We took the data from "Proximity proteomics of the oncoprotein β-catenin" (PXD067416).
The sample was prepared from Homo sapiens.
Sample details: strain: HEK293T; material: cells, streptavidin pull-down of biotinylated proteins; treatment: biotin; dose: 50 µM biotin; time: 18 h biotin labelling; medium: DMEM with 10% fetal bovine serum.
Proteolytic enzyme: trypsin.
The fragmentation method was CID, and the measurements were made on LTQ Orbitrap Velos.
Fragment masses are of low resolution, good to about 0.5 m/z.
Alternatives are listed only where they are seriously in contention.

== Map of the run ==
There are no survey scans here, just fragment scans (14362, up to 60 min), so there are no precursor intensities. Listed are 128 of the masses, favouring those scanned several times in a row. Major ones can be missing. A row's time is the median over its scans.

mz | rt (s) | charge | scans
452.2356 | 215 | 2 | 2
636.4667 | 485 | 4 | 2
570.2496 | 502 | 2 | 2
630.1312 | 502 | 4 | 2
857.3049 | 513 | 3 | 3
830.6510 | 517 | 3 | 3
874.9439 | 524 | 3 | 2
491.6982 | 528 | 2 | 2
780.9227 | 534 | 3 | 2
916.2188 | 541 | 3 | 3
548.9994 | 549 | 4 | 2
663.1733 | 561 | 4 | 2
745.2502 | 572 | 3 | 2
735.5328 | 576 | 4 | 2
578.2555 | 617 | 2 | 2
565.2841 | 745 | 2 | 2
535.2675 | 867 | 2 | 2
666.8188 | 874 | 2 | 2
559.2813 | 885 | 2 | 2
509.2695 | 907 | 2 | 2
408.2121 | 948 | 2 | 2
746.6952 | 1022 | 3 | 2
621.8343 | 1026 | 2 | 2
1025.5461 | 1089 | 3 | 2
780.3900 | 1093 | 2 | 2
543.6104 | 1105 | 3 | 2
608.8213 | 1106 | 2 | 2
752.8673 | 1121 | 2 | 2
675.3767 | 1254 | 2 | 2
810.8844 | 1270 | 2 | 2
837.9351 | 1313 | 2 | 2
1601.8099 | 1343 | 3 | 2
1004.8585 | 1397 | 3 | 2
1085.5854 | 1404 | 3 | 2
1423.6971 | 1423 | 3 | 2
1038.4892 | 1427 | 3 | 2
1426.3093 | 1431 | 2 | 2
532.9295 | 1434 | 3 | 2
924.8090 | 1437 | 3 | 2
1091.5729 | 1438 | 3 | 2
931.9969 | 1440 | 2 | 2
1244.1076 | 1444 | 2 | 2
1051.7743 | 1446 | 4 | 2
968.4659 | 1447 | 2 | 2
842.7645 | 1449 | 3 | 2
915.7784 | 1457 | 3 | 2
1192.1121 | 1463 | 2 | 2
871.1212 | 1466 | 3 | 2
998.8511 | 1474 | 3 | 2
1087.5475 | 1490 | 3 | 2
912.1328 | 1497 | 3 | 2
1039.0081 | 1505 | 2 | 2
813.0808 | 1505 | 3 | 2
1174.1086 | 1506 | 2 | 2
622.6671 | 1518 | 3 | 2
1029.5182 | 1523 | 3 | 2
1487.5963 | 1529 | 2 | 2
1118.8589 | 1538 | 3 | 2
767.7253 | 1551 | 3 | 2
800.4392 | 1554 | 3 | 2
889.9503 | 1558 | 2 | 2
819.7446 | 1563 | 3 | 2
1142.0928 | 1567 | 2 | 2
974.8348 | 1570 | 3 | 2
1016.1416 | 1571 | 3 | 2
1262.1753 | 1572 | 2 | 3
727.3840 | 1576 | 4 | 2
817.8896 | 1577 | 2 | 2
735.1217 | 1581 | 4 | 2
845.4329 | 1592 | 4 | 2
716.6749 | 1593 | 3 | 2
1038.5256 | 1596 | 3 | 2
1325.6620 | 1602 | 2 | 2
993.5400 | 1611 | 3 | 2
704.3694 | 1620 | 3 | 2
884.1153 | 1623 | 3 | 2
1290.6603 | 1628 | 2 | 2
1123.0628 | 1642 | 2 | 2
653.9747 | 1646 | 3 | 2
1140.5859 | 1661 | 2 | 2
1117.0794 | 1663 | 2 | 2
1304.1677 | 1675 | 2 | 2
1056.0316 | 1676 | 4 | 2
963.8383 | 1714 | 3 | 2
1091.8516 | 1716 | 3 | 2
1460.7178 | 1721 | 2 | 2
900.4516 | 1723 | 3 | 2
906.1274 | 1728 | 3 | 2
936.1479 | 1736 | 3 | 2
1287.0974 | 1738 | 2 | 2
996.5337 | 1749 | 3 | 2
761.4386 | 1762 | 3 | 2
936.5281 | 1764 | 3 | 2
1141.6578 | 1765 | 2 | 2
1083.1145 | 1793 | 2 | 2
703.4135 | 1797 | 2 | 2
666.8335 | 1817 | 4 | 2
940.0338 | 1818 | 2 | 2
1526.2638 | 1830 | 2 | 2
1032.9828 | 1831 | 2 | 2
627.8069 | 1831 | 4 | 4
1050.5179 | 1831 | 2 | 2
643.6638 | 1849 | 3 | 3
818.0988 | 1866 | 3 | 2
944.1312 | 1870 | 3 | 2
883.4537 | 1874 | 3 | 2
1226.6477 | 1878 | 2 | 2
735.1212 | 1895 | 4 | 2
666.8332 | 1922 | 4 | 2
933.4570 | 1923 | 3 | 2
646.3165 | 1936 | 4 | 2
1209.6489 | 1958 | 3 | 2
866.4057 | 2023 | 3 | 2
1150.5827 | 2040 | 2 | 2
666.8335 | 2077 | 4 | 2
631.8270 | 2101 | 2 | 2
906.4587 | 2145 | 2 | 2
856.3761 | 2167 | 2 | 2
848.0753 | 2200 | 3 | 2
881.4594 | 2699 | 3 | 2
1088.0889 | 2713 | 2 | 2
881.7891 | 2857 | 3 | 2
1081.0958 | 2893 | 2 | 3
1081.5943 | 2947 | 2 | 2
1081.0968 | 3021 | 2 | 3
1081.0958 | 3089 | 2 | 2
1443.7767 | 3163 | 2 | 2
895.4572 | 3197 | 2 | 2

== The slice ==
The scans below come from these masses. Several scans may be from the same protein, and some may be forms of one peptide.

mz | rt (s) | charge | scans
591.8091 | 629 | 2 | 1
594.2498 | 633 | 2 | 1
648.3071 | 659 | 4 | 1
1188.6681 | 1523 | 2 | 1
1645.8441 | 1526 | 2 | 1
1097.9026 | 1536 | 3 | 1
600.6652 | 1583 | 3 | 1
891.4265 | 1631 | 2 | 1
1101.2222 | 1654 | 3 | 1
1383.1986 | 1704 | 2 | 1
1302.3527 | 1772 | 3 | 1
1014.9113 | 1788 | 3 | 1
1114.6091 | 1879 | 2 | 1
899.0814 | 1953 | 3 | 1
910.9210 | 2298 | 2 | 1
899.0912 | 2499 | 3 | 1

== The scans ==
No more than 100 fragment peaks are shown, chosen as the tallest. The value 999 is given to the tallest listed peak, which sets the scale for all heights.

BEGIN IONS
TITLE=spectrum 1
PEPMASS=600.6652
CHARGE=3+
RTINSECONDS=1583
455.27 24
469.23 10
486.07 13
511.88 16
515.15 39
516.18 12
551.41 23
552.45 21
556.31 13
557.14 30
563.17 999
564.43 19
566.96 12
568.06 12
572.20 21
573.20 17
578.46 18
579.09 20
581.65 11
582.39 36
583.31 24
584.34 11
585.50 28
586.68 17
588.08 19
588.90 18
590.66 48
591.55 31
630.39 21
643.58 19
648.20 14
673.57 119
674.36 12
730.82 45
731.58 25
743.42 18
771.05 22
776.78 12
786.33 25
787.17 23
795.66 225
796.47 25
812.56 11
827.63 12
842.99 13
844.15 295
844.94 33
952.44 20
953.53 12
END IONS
Peak assignments: -
Call: no peptide assigned

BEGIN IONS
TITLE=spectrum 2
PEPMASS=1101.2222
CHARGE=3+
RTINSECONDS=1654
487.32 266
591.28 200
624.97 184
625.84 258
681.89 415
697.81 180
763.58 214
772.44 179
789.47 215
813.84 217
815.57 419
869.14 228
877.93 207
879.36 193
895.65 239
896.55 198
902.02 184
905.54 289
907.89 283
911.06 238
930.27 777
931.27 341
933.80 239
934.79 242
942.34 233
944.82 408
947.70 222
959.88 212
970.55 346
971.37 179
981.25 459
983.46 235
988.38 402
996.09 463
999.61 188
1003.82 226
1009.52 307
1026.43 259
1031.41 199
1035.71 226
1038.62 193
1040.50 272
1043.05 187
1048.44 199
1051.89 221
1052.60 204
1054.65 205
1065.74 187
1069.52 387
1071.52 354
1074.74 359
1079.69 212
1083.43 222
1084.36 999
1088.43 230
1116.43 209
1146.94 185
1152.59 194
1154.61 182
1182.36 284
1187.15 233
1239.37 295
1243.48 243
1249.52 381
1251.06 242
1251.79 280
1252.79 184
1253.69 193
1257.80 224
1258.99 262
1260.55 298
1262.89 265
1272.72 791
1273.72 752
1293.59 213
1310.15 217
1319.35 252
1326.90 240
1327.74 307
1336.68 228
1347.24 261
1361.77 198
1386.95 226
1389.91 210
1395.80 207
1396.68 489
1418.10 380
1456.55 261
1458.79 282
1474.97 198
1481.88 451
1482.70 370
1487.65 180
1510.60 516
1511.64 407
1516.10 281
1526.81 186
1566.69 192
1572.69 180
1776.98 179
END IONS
Peak assignments: 1510.60: y30++ | 1481.88: y29++ | 815.57: y7 | 988.38: y29+++ | 1249.52: b14 | 970.55: y18++ | 1262.89: y23++ | 1026.43: b22++ | 1319.35: y24++ | 763.58: y14++ | 591.28: b8-NH3 | 1776.98: b19
Call: GPQGPGGGGIN(deam)VQEILTSIMGSPNSHPSEELLK (30%) / GPQGPGGGGINVQ(deam)EILTSIMGSPNSHPSEELLK (20%) / GPQGPGGGGINVQEILTSIMGSPN(deam)SHPSEELLK (10%) / something unlisted (40%)
Too few site-determining ions to place the modification firmly.

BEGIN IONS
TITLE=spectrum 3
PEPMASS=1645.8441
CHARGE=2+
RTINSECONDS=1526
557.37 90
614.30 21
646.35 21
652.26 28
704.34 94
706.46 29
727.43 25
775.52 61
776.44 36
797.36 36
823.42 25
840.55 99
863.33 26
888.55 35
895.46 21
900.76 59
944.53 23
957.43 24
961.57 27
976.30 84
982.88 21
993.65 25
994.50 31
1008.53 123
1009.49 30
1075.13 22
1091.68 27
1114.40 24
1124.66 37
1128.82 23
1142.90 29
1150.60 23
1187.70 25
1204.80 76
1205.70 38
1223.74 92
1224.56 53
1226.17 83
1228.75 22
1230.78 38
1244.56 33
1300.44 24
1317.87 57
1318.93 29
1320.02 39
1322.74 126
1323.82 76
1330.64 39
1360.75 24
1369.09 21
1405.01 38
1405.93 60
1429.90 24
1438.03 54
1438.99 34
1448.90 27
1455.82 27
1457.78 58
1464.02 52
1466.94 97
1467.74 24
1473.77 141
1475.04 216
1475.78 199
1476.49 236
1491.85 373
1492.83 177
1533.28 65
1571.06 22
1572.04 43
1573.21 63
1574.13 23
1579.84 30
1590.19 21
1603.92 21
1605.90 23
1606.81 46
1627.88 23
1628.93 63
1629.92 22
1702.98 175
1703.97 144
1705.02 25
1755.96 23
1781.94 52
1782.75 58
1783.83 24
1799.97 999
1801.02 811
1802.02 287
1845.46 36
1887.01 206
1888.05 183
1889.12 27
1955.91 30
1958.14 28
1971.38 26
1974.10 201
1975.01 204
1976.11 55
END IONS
Peak assignments: 1799.97: y17 | 1801.02: y17 M+1 | 1491.85: b15 | 1887.01: y18 | 1975.01: y19 M+1 | 1974.10: y19 | 1888.05: y18 M+1 | 1492.83: b15 M+1 | 1702.98: y16 | 1703.97: y16 M+1 | 1473.77: b15-H2O | 1322.74: y12 | 1008.53: b10 | 840.55: b8 | 704.34: y6 | 1223.74: y11 | 557.37: y5 | 1226.17: y24++ | 1204.80: b12 | 1323.82: y12 M+1 | 775.52: y7 | 1782.75: y17-H2O M+1 | 1317.87: b13 | 1224.56: y11 M+1 | 1781.94: y17-H2O | 776.44: y7 M+1 | 888.55: y8 | 1009.49: b10 M+1 | 1318.93: b13 M+1 | 1187.70: b12-NH3 | 823.42: b8-NH3 | 1605.90: y15
Call: ILDPNTGEPAPVLSSPPPADVSTFLAFPSPEK (99%)

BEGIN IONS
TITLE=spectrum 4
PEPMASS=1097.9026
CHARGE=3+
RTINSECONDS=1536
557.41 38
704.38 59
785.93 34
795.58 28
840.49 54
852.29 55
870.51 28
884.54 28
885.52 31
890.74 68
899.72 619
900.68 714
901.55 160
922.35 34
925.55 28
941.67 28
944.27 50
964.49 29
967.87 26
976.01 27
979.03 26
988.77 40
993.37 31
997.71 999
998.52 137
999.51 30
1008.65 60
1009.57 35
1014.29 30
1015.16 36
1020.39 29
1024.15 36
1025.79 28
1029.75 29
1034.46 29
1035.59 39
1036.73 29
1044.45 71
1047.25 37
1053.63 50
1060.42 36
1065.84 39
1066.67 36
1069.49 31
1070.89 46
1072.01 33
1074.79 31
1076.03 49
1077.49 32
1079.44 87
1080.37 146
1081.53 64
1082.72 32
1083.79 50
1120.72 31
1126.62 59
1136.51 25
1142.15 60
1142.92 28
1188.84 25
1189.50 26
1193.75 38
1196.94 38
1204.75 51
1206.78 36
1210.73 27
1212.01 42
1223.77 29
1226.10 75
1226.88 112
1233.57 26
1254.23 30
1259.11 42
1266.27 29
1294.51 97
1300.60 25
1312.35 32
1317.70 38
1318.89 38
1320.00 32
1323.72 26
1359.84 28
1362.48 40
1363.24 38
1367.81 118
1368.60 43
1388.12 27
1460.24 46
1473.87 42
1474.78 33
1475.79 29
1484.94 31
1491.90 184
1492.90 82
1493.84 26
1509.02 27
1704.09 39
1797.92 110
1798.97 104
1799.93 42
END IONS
Peak assignments: 900.68: y17++ | 1491.90: b15 | 1367.81: b27++ | 1294.51: b26++ | 1492.90: b15 M+1 | 1008.65: b10 | 704.38: y6 | 840.49: b8 | 1204.75: b12 | 1473.87: b15-H2O | 557.41: y5 | 1009.57: b10 M+1 | 1474.78: b15-H2O M+1 | 1223.77: y11
Call: ILDPNTGEPAPVLSSPPPADVSTFLAFPSPEK at M+1 (85%) / something unlisted (15%)

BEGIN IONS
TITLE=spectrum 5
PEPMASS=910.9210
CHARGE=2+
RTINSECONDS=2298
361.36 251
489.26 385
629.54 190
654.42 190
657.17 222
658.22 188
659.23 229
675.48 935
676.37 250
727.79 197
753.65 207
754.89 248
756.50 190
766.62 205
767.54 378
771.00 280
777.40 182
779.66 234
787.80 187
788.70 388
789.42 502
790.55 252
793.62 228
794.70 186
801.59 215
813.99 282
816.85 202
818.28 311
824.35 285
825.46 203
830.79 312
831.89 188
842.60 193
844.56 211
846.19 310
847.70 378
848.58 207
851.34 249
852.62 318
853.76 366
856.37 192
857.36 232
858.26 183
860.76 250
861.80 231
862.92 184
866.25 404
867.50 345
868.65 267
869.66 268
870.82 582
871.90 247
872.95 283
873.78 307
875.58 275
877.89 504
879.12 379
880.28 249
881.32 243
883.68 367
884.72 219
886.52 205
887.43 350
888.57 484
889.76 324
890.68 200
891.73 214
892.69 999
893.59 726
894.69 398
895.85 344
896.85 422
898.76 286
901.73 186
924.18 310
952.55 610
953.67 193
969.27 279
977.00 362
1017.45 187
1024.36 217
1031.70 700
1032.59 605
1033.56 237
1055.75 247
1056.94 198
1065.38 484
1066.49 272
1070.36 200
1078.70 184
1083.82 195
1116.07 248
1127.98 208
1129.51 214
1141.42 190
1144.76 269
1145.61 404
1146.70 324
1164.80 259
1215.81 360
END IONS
Peak assignments: 675.48: y4 | 1031.70: y7 | 789.42: b7 | 1145.61: b10 | 788.70: y5 | 489.26: y3 | 1215.81: y9 | 1146.70: b10 M+1 | 1144.76: y8 | 790.55: b7 M+1 | 361.36: y2 | 659.23: b6-NH3 | 886.52: y6-NH3 | 901.73: precursor-H2O++
Call: MTDQEAIQDLWQWR at M+1 (60%) / MTDQEAIQ(deam)DLWQWR (10%) / something unlisted (30%)

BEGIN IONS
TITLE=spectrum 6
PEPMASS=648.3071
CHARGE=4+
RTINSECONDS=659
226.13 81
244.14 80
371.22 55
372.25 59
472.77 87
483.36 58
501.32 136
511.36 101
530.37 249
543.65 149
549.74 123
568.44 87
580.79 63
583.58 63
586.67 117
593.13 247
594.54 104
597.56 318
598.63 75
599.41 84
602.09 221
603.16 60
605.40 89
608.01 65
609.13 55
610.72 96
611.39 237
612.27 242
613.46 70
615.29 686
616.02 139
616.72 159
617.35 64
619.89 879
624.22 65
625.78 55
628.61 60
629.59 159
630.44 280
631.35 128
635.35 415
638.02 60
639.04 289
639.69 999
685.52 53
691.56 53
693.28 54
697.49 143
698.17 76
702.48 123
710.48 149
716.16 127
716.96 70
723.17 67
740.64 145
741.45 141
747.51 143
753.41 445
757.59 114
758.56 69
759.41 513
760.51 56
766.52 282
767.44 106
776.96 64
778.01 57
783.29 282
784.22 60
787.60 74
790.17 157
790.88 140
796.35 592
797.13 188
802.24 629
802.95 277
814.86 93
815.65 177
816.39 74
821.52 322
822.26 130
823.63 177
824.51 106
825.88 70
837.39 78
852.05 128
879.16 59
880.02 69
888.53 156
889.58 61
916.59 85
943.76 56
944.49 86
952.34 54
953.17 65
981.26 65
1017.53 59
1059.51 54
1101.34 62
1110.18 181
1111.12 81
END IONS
Peak assignments: 802.24: b20++ | 759.41: y7 | 783.29: y27+++ | 630.44: b16++ | 586.67: b15++ | 944.49: b11 | 916.59: b23++ | 226.13: b3-H2O | 244.14: b3 | 760.51: y7 M+1 | 1059.51: b26++
Call: ATATVPDSSGGGGGGSGASQTGAANTRAAR (50%) / something unlisted (50%)

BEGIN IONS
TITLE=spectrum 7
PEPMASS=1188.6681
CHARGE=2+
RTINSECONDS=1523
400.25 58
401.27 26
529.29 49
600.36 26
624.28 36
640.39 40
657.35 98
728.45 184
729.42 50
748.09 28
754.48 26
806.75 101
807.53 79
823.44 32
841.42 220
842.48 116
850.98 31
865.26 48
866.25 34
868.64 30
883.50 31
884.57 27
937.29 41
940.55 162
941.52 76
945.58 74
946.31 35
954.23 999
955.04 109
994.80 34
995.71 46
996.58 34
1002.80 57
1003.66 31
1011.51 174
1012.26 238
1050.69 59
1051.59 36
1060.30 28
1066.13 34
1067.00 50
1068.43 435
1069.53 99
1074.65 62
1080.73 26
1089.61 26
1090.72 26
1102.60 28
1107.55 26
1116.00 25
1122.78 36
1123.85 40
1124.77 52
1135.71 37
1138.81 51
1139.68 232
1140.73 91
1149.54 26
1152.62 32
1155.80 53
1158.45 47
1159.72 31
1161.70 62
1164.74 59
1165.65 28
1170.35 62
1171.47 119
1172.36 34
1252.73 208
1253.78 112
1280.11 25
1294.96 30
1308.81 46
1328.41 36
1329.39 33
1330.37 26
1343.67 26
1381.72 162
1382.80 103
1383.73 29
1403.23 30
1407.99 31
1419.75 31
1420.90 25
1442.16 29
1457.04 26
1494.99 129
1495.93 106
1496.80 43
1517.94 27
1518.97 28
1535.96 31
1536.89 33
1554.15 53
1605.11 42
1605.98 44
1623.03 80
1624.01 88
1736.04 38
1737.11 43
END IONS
Peak assignments: 954.23: y17++ | 1068.43: y9 or y19++ | 1139.68: y10 | 841.42: y7 | 1252.73: y11 | 728.45: y6 | 1011.51: y18++ | 1381.72: y12 | 940.55: y8 | 1494.99: y13 | 842.48: y7 M+1 | 1253.78: y11 M+1 | 1495.93: y13 M+1 | 1382.80: y12 M+1 | 657.35: y5 | 1140.73: y10 M+1 | 1624.01: y14 M+1 | 1623.03: y14 | 941.52: y8 M+1 | 1050.69: y9-H2O | 400.25: y3 | 1124.77: b10 | 729.42: y6 M+1 | 529.29: y4 | 995.71: b9 | 1308.81: b12 | 1737.11: y15 M+1 | 640.39: y5-NH3 | 1736.04: y15 | 624.28: b6-NH3 | 996.58: b9 M+1 | 1536.89: b14 M+1 | 823.44: y7-H2O | 1535.96: b14 | 1419.75: b13-NH3 | 1517.94: b14-H2O | 1107.55: b10-NH3 | 754.48: b7 | 1420.90: b13-NH3 M+1
Call: LQLN(deam)GNLQLELAQVLAQERPK (95%)

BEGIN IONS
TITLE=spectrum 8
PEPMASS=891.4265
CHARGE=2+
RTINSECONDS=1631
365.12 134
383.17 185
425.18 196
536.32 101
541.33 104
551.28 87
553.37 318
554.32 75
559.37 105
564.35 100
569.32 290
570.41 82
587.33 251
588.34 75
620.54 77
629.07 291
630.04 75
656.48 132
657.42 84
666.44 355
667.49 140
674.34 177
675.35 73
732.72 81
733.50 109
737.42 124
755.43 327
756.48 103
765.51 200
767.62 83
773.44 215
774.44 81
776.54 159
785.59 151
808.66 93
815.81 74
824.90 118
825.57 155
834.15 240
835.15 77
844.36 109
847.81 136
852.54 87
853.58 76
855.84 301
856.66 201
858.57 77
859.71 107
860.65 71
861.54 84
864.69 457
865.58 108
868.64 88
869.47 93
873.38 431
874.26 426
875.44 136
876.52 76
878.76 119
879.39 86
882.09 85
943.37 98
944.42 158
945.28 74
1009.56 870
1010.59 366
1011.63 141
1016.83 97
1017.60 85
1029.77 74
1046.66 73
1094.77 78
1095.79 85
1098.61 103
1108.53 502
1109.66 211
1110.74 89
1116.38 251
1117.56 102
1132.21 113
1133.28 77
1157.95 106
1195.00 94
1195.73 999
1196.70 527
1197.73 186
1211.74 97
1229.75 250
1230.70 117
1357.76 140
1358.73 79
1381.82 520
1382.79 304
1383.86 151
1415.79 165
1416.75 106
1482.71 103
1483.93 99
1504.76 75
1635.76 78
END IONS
Peak assignments: 1195.73: y10 | 1009.56: y8 | 1196.70: y10 M+1 | 1381.82: y11 | 1108.53: y9 | 1010.59: y8 M+1 | 666.44: y5 | 755.43: b7-H2O | 553.37: y4 | 1382.79: y11 M+1 | 569.32: b5-H2O | 587.33: b5 | 1229.75: b11 | 834.15: y14++ | 773.44: b7 | 1109.66: y9 M+1 | 765.51: y6 | 425.18: y3 | 383.17: b4-H2O | 674.34: b6 | 785.59: y13++ | 667.49: y5 M+1 | 1357.76: b12 | 1230.70: b11 M+1 | 559.37: a5 | 756.48: b7-H2O M+1 | 1482.71: y12 | 1098.61: b10-H2O | 536.32: y4-NH3 | 570.41: b5-H2O M+1 | 774.44: b7 M+1 | 1358.73: b12 M+1 | 1635.76: b14 | 588.34: b5 M+1 | 554.32: y4 M+1 | 1504.76: b13 | 675.35: b6 M+1
Call: DPSTWSVDEVIQFMK (99%)

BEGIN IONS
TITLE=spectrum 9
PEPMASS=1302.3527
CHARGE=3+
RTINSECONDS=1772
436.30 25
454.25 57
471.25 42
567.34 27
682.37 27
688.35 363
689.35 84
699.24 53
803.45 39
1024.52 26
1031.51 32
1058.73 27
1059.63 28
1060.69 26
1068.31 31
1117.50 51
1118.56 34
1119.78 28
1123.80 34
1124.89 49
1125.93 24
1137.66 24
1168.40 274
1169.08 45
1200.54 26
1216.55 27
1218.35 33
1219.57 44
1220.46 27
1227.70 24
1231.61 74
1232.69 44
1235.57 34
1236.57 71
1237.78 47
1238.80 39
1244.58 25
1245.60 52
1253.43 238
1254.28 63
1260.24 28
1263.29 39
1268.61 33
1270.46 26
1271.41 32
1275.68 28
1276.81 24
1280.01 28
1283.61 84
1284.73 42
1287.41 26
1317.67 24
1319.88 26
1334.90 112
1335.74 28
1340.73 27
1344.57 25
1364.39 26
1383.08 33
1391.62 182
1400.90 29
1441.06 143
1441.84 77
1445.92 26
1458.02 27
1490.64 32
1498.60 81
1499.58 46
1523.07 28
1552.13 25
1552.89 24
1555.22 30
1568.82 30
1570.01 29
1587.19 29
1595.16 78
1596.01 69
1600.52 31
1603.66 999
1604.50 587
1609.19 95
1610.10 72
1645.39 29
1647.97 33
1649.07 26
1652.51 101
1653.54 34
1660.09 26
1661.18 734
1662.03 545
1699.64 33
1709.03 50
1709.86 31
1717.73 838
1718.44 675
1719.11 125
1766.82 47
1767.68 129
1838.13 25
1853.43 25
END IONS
Peak assignments: 1603.66: y29++ | 1717.73: y31++ | 1661.18: y30++ | 688.35: y6 | 1168.40: y21++ | 1253.43: y23++ | 1391.62: y25++ | 1441.06: y26++ | 1767.68: y32++ | 1334.90: y24++ | 1652.51: y30-H2O++ | 1609.19: b30++ | 689.35: y6 M+1 | 1498.60: y27++ | 1231.61: y11 | 1236.57: b12 | 454.25: b5-NH3 | 699.24: b7 | 1117.50: y10 | 1232.69: y11 M+1 | 471.25: b5 | 803.45: y7 | 1118.56: y10 M+1 | 1568.82: y14-NH3 | 567.34: b6-NH3 | 682.37: b7-NH3 | 1024.52: b10 | 1344.57: y12
Call: SLGNVIDPLDVIYGISLQGLHN(deam)QLLNSNLDPSEVEK (30%) / SLGNVIDPLDVIYGISLQGLHNQ(deam)LLNSNLDPSEVEK (25%) / SLGNVIDPLDVIYGISLQ(deam)GLHNQLLNSNLDPSEVEK (20%) / SLGNVIDPLDVIYGISLQGLHNQLLNSN(deam)LDPSEVEK (15%)
Too few site-determining ions to place the modification firmly.

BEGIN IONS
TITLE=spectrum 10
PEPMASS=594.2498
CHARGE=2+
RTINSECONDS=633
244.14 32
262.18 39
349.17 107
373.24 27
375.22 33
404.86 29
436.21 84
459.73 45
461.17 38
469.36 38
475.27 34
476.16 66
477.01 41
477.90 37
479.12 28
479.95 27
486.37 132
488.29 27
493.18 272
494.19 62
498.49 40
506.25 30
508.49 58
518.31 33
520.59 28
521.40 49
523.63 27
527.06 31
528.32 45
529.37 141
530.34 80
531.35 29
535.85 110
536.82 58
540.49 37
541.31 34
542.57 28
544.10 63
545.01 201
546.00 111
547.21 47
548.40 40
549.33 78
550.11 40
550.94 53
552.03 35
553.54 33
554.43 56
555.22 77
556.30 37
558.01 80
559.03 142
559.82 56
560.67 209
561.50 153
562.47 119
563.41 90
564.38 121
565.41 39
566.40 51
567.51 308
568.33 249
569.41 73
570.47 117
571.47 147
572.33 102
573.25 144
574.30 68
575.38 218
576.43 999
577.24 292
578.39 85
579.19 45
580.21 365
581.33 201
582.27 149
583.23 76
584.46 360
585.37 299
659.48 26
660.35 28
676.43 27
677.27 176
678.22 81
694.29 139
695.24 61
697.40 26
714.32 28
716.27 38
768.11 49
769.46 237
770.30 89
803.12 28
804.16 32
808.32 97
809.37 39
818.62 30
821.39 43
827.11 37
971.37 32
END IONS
Peak assignments: 580.21: y6 | 493.18: y5 | 677.27: b6-H2O or y7-NH3 | 694.29: y7 | 486.37: y9++ | 349.17: y3 | 808.32: y8 | 436.21: y4 | 809.37: y8 M+1 | 262.18: y2 | 475.27: y5-H2O | 244.14: y2-H2O | 971.37: y9
Call: ESYNNSGSSSR (99%)

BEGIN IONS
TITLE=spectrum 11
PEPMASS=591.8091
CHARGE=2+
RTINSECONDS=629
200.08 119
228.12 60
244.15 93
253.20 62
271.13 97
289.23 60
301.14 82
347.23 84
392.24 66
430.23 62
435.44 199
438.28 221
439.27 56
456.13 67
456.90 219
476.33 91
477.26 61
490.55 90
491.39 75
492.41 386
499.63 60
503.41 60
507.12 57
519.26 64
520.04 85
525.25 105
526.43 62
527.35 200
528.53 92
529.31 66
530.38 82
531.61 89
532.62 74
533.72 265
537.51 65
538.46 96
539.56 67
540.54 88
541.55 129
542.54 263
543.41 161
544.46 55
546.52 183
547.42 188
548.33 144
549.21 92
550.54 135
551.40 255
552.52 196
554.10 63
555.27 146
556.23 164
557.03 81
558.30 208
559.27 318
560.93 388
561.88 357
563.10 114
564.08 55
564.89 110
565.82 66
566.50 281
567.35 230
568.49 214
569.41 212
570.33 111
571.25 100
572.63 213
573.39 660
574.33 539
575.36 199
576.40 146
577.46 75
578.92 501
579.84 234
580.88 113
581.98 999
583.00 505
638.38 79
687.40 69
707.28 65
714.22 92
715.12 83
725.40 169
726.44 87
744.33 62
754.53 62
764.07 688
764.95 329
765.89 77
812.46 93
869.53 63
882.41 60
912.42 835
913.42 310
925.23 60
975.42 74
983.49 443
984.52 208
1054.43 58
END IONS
Peak assignments: 912.42: y8 | 983.49: y9 | 492.41: y9++ | 559.27: y5 | 913.42: y8 M+1 | 456.90: y8++ | 984.52: y9 M+1 | 200.08: b2 | 271.13: b3 | 244.15: y2 | 301.14: y3 | 687.40: y6 | 253.20: b3-H2O | 430.23: y4 | 882.41: b8
Call: AKAPQQEEGPK (99%)

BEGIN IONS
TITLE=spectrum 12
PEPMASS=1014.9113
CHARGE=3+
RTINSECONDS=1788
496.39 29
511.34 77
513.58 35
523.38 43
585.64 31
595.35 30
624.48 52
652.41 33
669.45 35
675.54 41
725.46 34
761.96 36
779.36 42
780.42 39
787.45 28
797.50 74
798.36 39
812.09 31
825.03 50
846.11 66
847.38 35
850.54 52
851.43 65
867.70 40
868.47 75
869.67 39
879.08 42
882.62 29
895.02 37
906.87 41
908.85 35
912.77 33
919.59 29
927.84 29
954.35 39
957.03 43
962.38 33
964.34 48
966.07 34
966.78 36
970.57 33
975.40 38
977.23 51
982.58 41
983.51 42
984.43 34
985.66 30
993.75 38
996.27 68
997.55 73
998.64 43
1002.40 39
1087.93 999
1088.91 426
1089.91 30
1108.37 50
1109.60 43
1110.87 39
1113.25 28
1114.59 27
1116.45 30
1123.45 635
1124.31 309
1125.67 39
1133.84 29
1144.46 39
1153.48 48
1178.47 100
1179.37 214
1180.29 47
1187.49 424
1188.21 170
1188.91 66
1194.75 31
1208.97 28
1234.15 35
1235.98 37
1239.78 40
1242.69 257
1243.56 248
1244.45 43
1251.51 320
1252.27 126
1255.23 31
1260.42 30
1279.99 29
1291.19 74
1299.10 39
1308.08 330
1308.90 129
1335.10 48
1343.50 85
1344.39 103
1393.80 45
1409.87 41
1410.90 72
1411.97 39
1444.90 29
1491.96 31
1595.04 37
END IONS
Peak assignments: 1087.93: y21++ | 1123.45: y22++ | 1187.49: y23++ | 1308.08: y25++ | 1251.51: y24++ | 1242.69: y24-NH3++ or y24-H2O++ | 1178.47: y23-H2O++ | 1343.50: y26++ | 868.47: b9 | 624.48: y5 | 1409.87: y13 | 1239.78: y11 | 669.45: b7
Call: VGVTALQQAPAVDVVAIGLMSGQVIIHNIK at M+1 (45%) / VGVTALQQAPAVDVVAIGLMSGQ(deam)VIIHNIK (20%) / something unlisted (35%)

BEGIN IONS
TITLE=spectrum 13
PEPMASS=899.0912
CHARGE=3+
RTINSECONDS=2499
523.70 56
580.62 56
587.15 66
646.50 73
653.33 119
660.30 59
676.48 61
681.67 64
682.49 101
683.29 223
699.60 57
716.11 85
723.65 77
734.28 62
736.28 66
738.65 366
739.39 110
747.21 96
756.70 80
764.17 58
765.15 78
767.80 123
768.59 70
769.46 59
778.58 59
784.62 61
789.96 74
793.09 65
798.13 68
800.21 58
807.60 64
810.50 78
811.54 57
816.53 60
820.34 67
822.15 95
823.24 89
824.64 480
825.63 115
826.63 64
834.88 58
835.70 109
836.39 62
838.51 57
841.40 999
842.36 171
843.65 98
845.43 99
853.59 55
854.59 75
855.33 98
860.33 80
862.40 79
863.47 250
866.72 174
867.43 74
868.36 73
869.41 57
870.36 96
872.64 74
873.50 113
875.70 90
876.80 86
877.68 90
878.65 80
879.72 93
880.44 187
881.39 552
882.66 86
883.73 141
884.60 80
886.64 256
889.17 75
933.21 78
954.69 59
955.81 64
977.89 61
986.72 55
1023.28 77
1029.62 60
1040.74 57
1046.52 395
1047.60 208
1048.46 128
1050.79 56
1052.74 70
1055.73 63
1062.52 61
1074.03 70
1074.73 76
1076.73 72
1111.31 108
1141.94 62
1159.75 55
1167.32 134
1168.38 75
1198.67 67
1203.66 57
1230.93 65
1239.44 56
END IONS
Peak assignments: 866.72: y16++ | 767.80: b14++ | 739.39: b13++
Call: GSFSTLEIQRTEQGDSAMYLCASSL at M+1 (30%) / something unlisted (70%)

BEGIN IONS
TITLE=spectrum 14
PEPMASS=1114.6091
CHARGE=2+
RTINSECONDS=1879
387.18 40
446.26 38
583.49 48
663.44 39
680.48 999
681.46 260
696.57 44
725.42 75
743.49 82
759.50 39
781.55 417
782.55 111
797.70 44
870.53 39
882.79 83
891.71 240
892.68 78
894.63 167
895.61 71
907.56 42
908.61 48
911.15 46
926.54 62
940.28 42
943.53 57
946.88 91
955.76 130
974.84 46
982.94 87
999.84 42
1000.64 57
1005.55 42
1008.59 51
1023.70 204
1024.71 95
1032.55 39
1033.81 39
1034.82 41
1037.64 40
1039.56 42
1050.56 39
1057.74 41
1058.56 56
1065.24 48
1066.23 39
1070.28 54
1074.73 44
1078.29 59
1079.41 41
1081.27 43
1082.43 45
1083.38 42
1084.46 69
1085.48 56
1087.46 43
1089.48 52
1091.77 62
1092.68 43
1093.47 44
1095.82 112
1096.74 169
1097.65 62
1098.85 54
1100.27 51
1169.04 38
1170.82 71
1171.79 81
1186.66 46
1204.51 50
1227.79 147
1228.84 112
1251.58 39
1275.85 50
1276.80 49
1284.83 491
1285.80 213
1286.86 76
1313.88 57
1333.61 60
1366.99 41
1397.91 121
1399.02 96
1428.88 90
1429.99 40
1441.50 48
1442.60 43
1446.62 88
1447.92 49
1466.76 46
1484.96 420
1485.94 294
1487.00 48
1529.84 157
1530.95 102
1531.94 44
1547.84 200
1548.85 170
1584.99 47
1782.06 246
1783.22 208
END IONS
Peak assignments: 680.48: y6 | 1284.83: y12 | 1484.96: y14 | 781.55: y7 | 1485.94: y14 M+1 | 681.46: y6 M+1 | 1782.06: y17 | 891.71: y17++ | 1285.80: y12 M+1 | 1783.22: y17 M+1 | 1023.70: y9 | 1547.84: b15 | 1548.85: b15 M+1 | 894.63: y8 | 1529.84: b15-H2O | 1227.79: y11 | 955.76: y18++ | 1397.91: y13 | 1228.84: y11 M+1 | 782.55: y7 M+1 | 1530.95: b15-H2O M+1 | 1399.02: y13 M+1 | 1024.71: y9 M+1 | 1428.88: b14-H2O | 882.79: y17-H2O++ | 743.49: b7 | 725.42: b7-H2O | 1170.82: y10 | 895.61: y8 M+1 | 926.54: b9-NH3 | 1333.61: b13 | 1000.64: b10 | 943.53: b9 | 583.49: y5 | 1186.66: b12-H2O | 1039.56: b11-H2O | 1057.74: b11 | 1429.99: b14-H2O M+1 | 663.44: y6-NH3 | 446.26: b4
Call: MSVQPTVSLGGFEITPPVVLR at M+1 (90%)

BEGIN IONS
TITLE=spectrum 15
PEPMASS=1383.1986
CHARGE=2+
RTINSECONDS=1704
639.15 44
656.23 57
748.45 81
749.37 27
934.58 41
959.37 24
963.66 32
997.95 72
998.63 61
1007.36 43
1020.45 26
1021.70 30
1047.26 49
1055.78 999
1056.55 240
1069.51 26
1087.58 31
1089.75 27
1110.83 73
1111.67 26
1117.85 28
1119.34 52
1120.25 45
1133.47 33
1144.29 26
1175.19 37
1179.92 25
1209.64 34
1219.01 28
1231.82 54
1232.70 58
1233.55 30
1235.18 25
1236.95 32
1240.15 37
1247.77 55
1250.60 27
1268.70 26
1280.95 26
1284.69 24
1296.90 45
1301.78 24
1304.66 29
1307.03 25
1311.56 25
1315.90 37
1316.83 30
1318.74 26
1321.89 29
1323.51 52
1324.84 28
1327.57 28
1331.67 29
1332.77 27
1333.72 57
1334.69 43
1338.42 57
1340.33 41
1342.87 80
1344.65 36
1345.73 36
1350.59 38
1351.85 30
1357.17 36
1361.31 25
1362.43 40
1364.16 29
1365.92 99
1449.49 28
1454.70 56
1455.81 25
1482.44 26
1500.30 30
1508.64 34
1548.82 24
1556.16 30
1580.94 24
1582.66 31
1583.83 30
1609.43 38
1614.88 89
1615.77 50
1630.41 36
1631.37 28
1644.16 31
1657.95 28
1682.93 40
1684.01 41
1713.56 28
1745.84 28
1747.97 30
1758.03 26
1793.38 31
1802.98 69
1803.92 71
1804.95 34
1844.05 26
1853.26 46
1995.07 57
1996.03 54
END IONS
Peak assignments: 1055.78: y18++ | 748.45: y6 | 1802.98: y15 | 656.23: b6 | 1995.07: y17-H2O | 1454.70: y12 | 934.58: y7 | 1209.64: y10 | 1582.66: y13 | 1021.70: y8 | 1583.83: y13 M+1 | 1745.84: y14 | 749.37: y6 M+1 | 1020.45: b10 | 1455.81: y12 M+1 | 1311.56: b12
Call: EGDLLQPPLGYQMNTSSWPMFLLK (90%)

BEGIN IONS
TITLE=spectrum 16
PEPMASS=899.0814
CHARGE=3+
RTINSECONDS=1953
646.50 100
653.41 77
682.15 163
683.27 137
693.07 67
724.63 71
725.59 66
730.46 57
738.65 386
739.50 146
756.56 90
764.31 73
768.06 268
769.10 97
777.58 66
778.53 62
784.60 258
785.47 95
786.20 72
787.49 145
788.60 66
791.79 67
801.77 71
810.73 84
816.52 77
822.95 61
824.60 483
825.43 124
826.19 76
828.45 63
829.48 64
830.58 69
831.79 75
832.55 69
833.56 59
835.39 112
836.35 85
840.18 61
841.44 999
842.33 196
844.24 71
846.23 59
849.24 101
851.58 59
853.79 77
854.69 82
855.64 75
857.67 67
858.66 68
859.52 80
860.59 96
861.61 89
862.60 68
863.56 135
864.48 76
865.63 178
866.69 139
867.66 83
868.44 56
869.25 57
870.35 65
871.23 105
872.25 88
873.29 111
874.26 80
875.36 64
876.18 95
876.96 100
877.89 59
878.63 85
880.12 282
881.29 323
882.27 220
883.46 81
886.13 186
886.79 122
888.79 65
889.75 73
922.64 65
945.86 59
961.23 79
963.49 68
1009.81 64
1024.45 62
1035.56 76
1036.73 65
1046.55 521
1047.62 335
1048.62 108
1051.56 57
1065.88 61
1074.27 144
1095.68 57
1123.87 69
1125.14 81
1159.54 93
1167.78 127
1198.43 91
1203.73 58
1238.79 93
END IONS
Peak assignments: -
Call: no confident match

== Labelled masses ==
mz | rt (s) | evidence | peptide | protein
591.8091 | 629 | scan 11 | AKAPQQEEGPK | GTF2F1
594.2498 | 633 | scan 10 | ESYNNSGSSSR | AFF4
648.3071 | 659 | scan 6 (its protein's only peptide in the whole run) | ATATVPDSSGGGGGGSGASQTGAANTRAAR (only a guess) | GGN, if the peptide is right (rests on one peptide)
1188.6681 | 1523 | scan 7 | LQLN(deam)GNLQLELAQVLAQERPK | FASN
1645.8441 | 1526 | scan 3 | ILDPNTGEPAPVLSSPPPADVSTFLAFPSPEK | RANGAP1
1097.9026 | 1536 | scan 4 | ILDPNTGEPAPVLSSPPPADVSTFLAFPSPEK at M+1 | RANGAP1
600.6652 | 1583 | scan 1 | unassigned | -
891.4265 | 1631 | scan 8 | DPSTWSVDEVIQFMK | SCML2
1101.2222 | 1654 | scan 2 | GPQGPGGGGIN(deam)VQEILTSIMGSPNSHPSEELLK (only a guess) | PPP1R10, if the peptide is right
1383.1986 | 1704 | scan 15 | EGDLLQPPLGYQMNTSSWPMFLLK | SCML2
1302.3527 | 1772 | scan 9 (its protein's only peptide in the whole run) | SLGNVIDPLDVIYGISLQGLHN(deam)QLLNSNLDPSEVEK (site uncertain) | VARS1 (rests on one peptide)
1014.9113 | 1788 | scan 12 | VGVTALQQAPAVDVVAIGLMSGQVIIHNIK at M+1 (only a guess) | WDR36, if the peptide is right
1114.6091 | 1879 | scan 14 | MSVQPTVSLGGFEITPPVVLR at M+1 | NPM1
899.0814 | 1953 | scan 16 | unassigned | -
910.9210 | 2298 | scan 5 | MTDQEAIQDLWQWR at M+1 (uncertain) | NPM1, if the peptide is right
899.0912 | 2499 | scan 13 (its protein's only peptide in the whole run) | GSFSTLEIQRTEQGDSAMYLCASSL at M+1 (only a guess) | TRBV7-9, if the peptide is right (rests on one peptide)

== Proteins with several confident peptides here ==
- Scans 8 and 15: 2 peptides of Sex comb on midleg-like protein 2 (SCML2, Q9UQR0). These scans cover residues 124-147 and 627-641 of its 700 residues.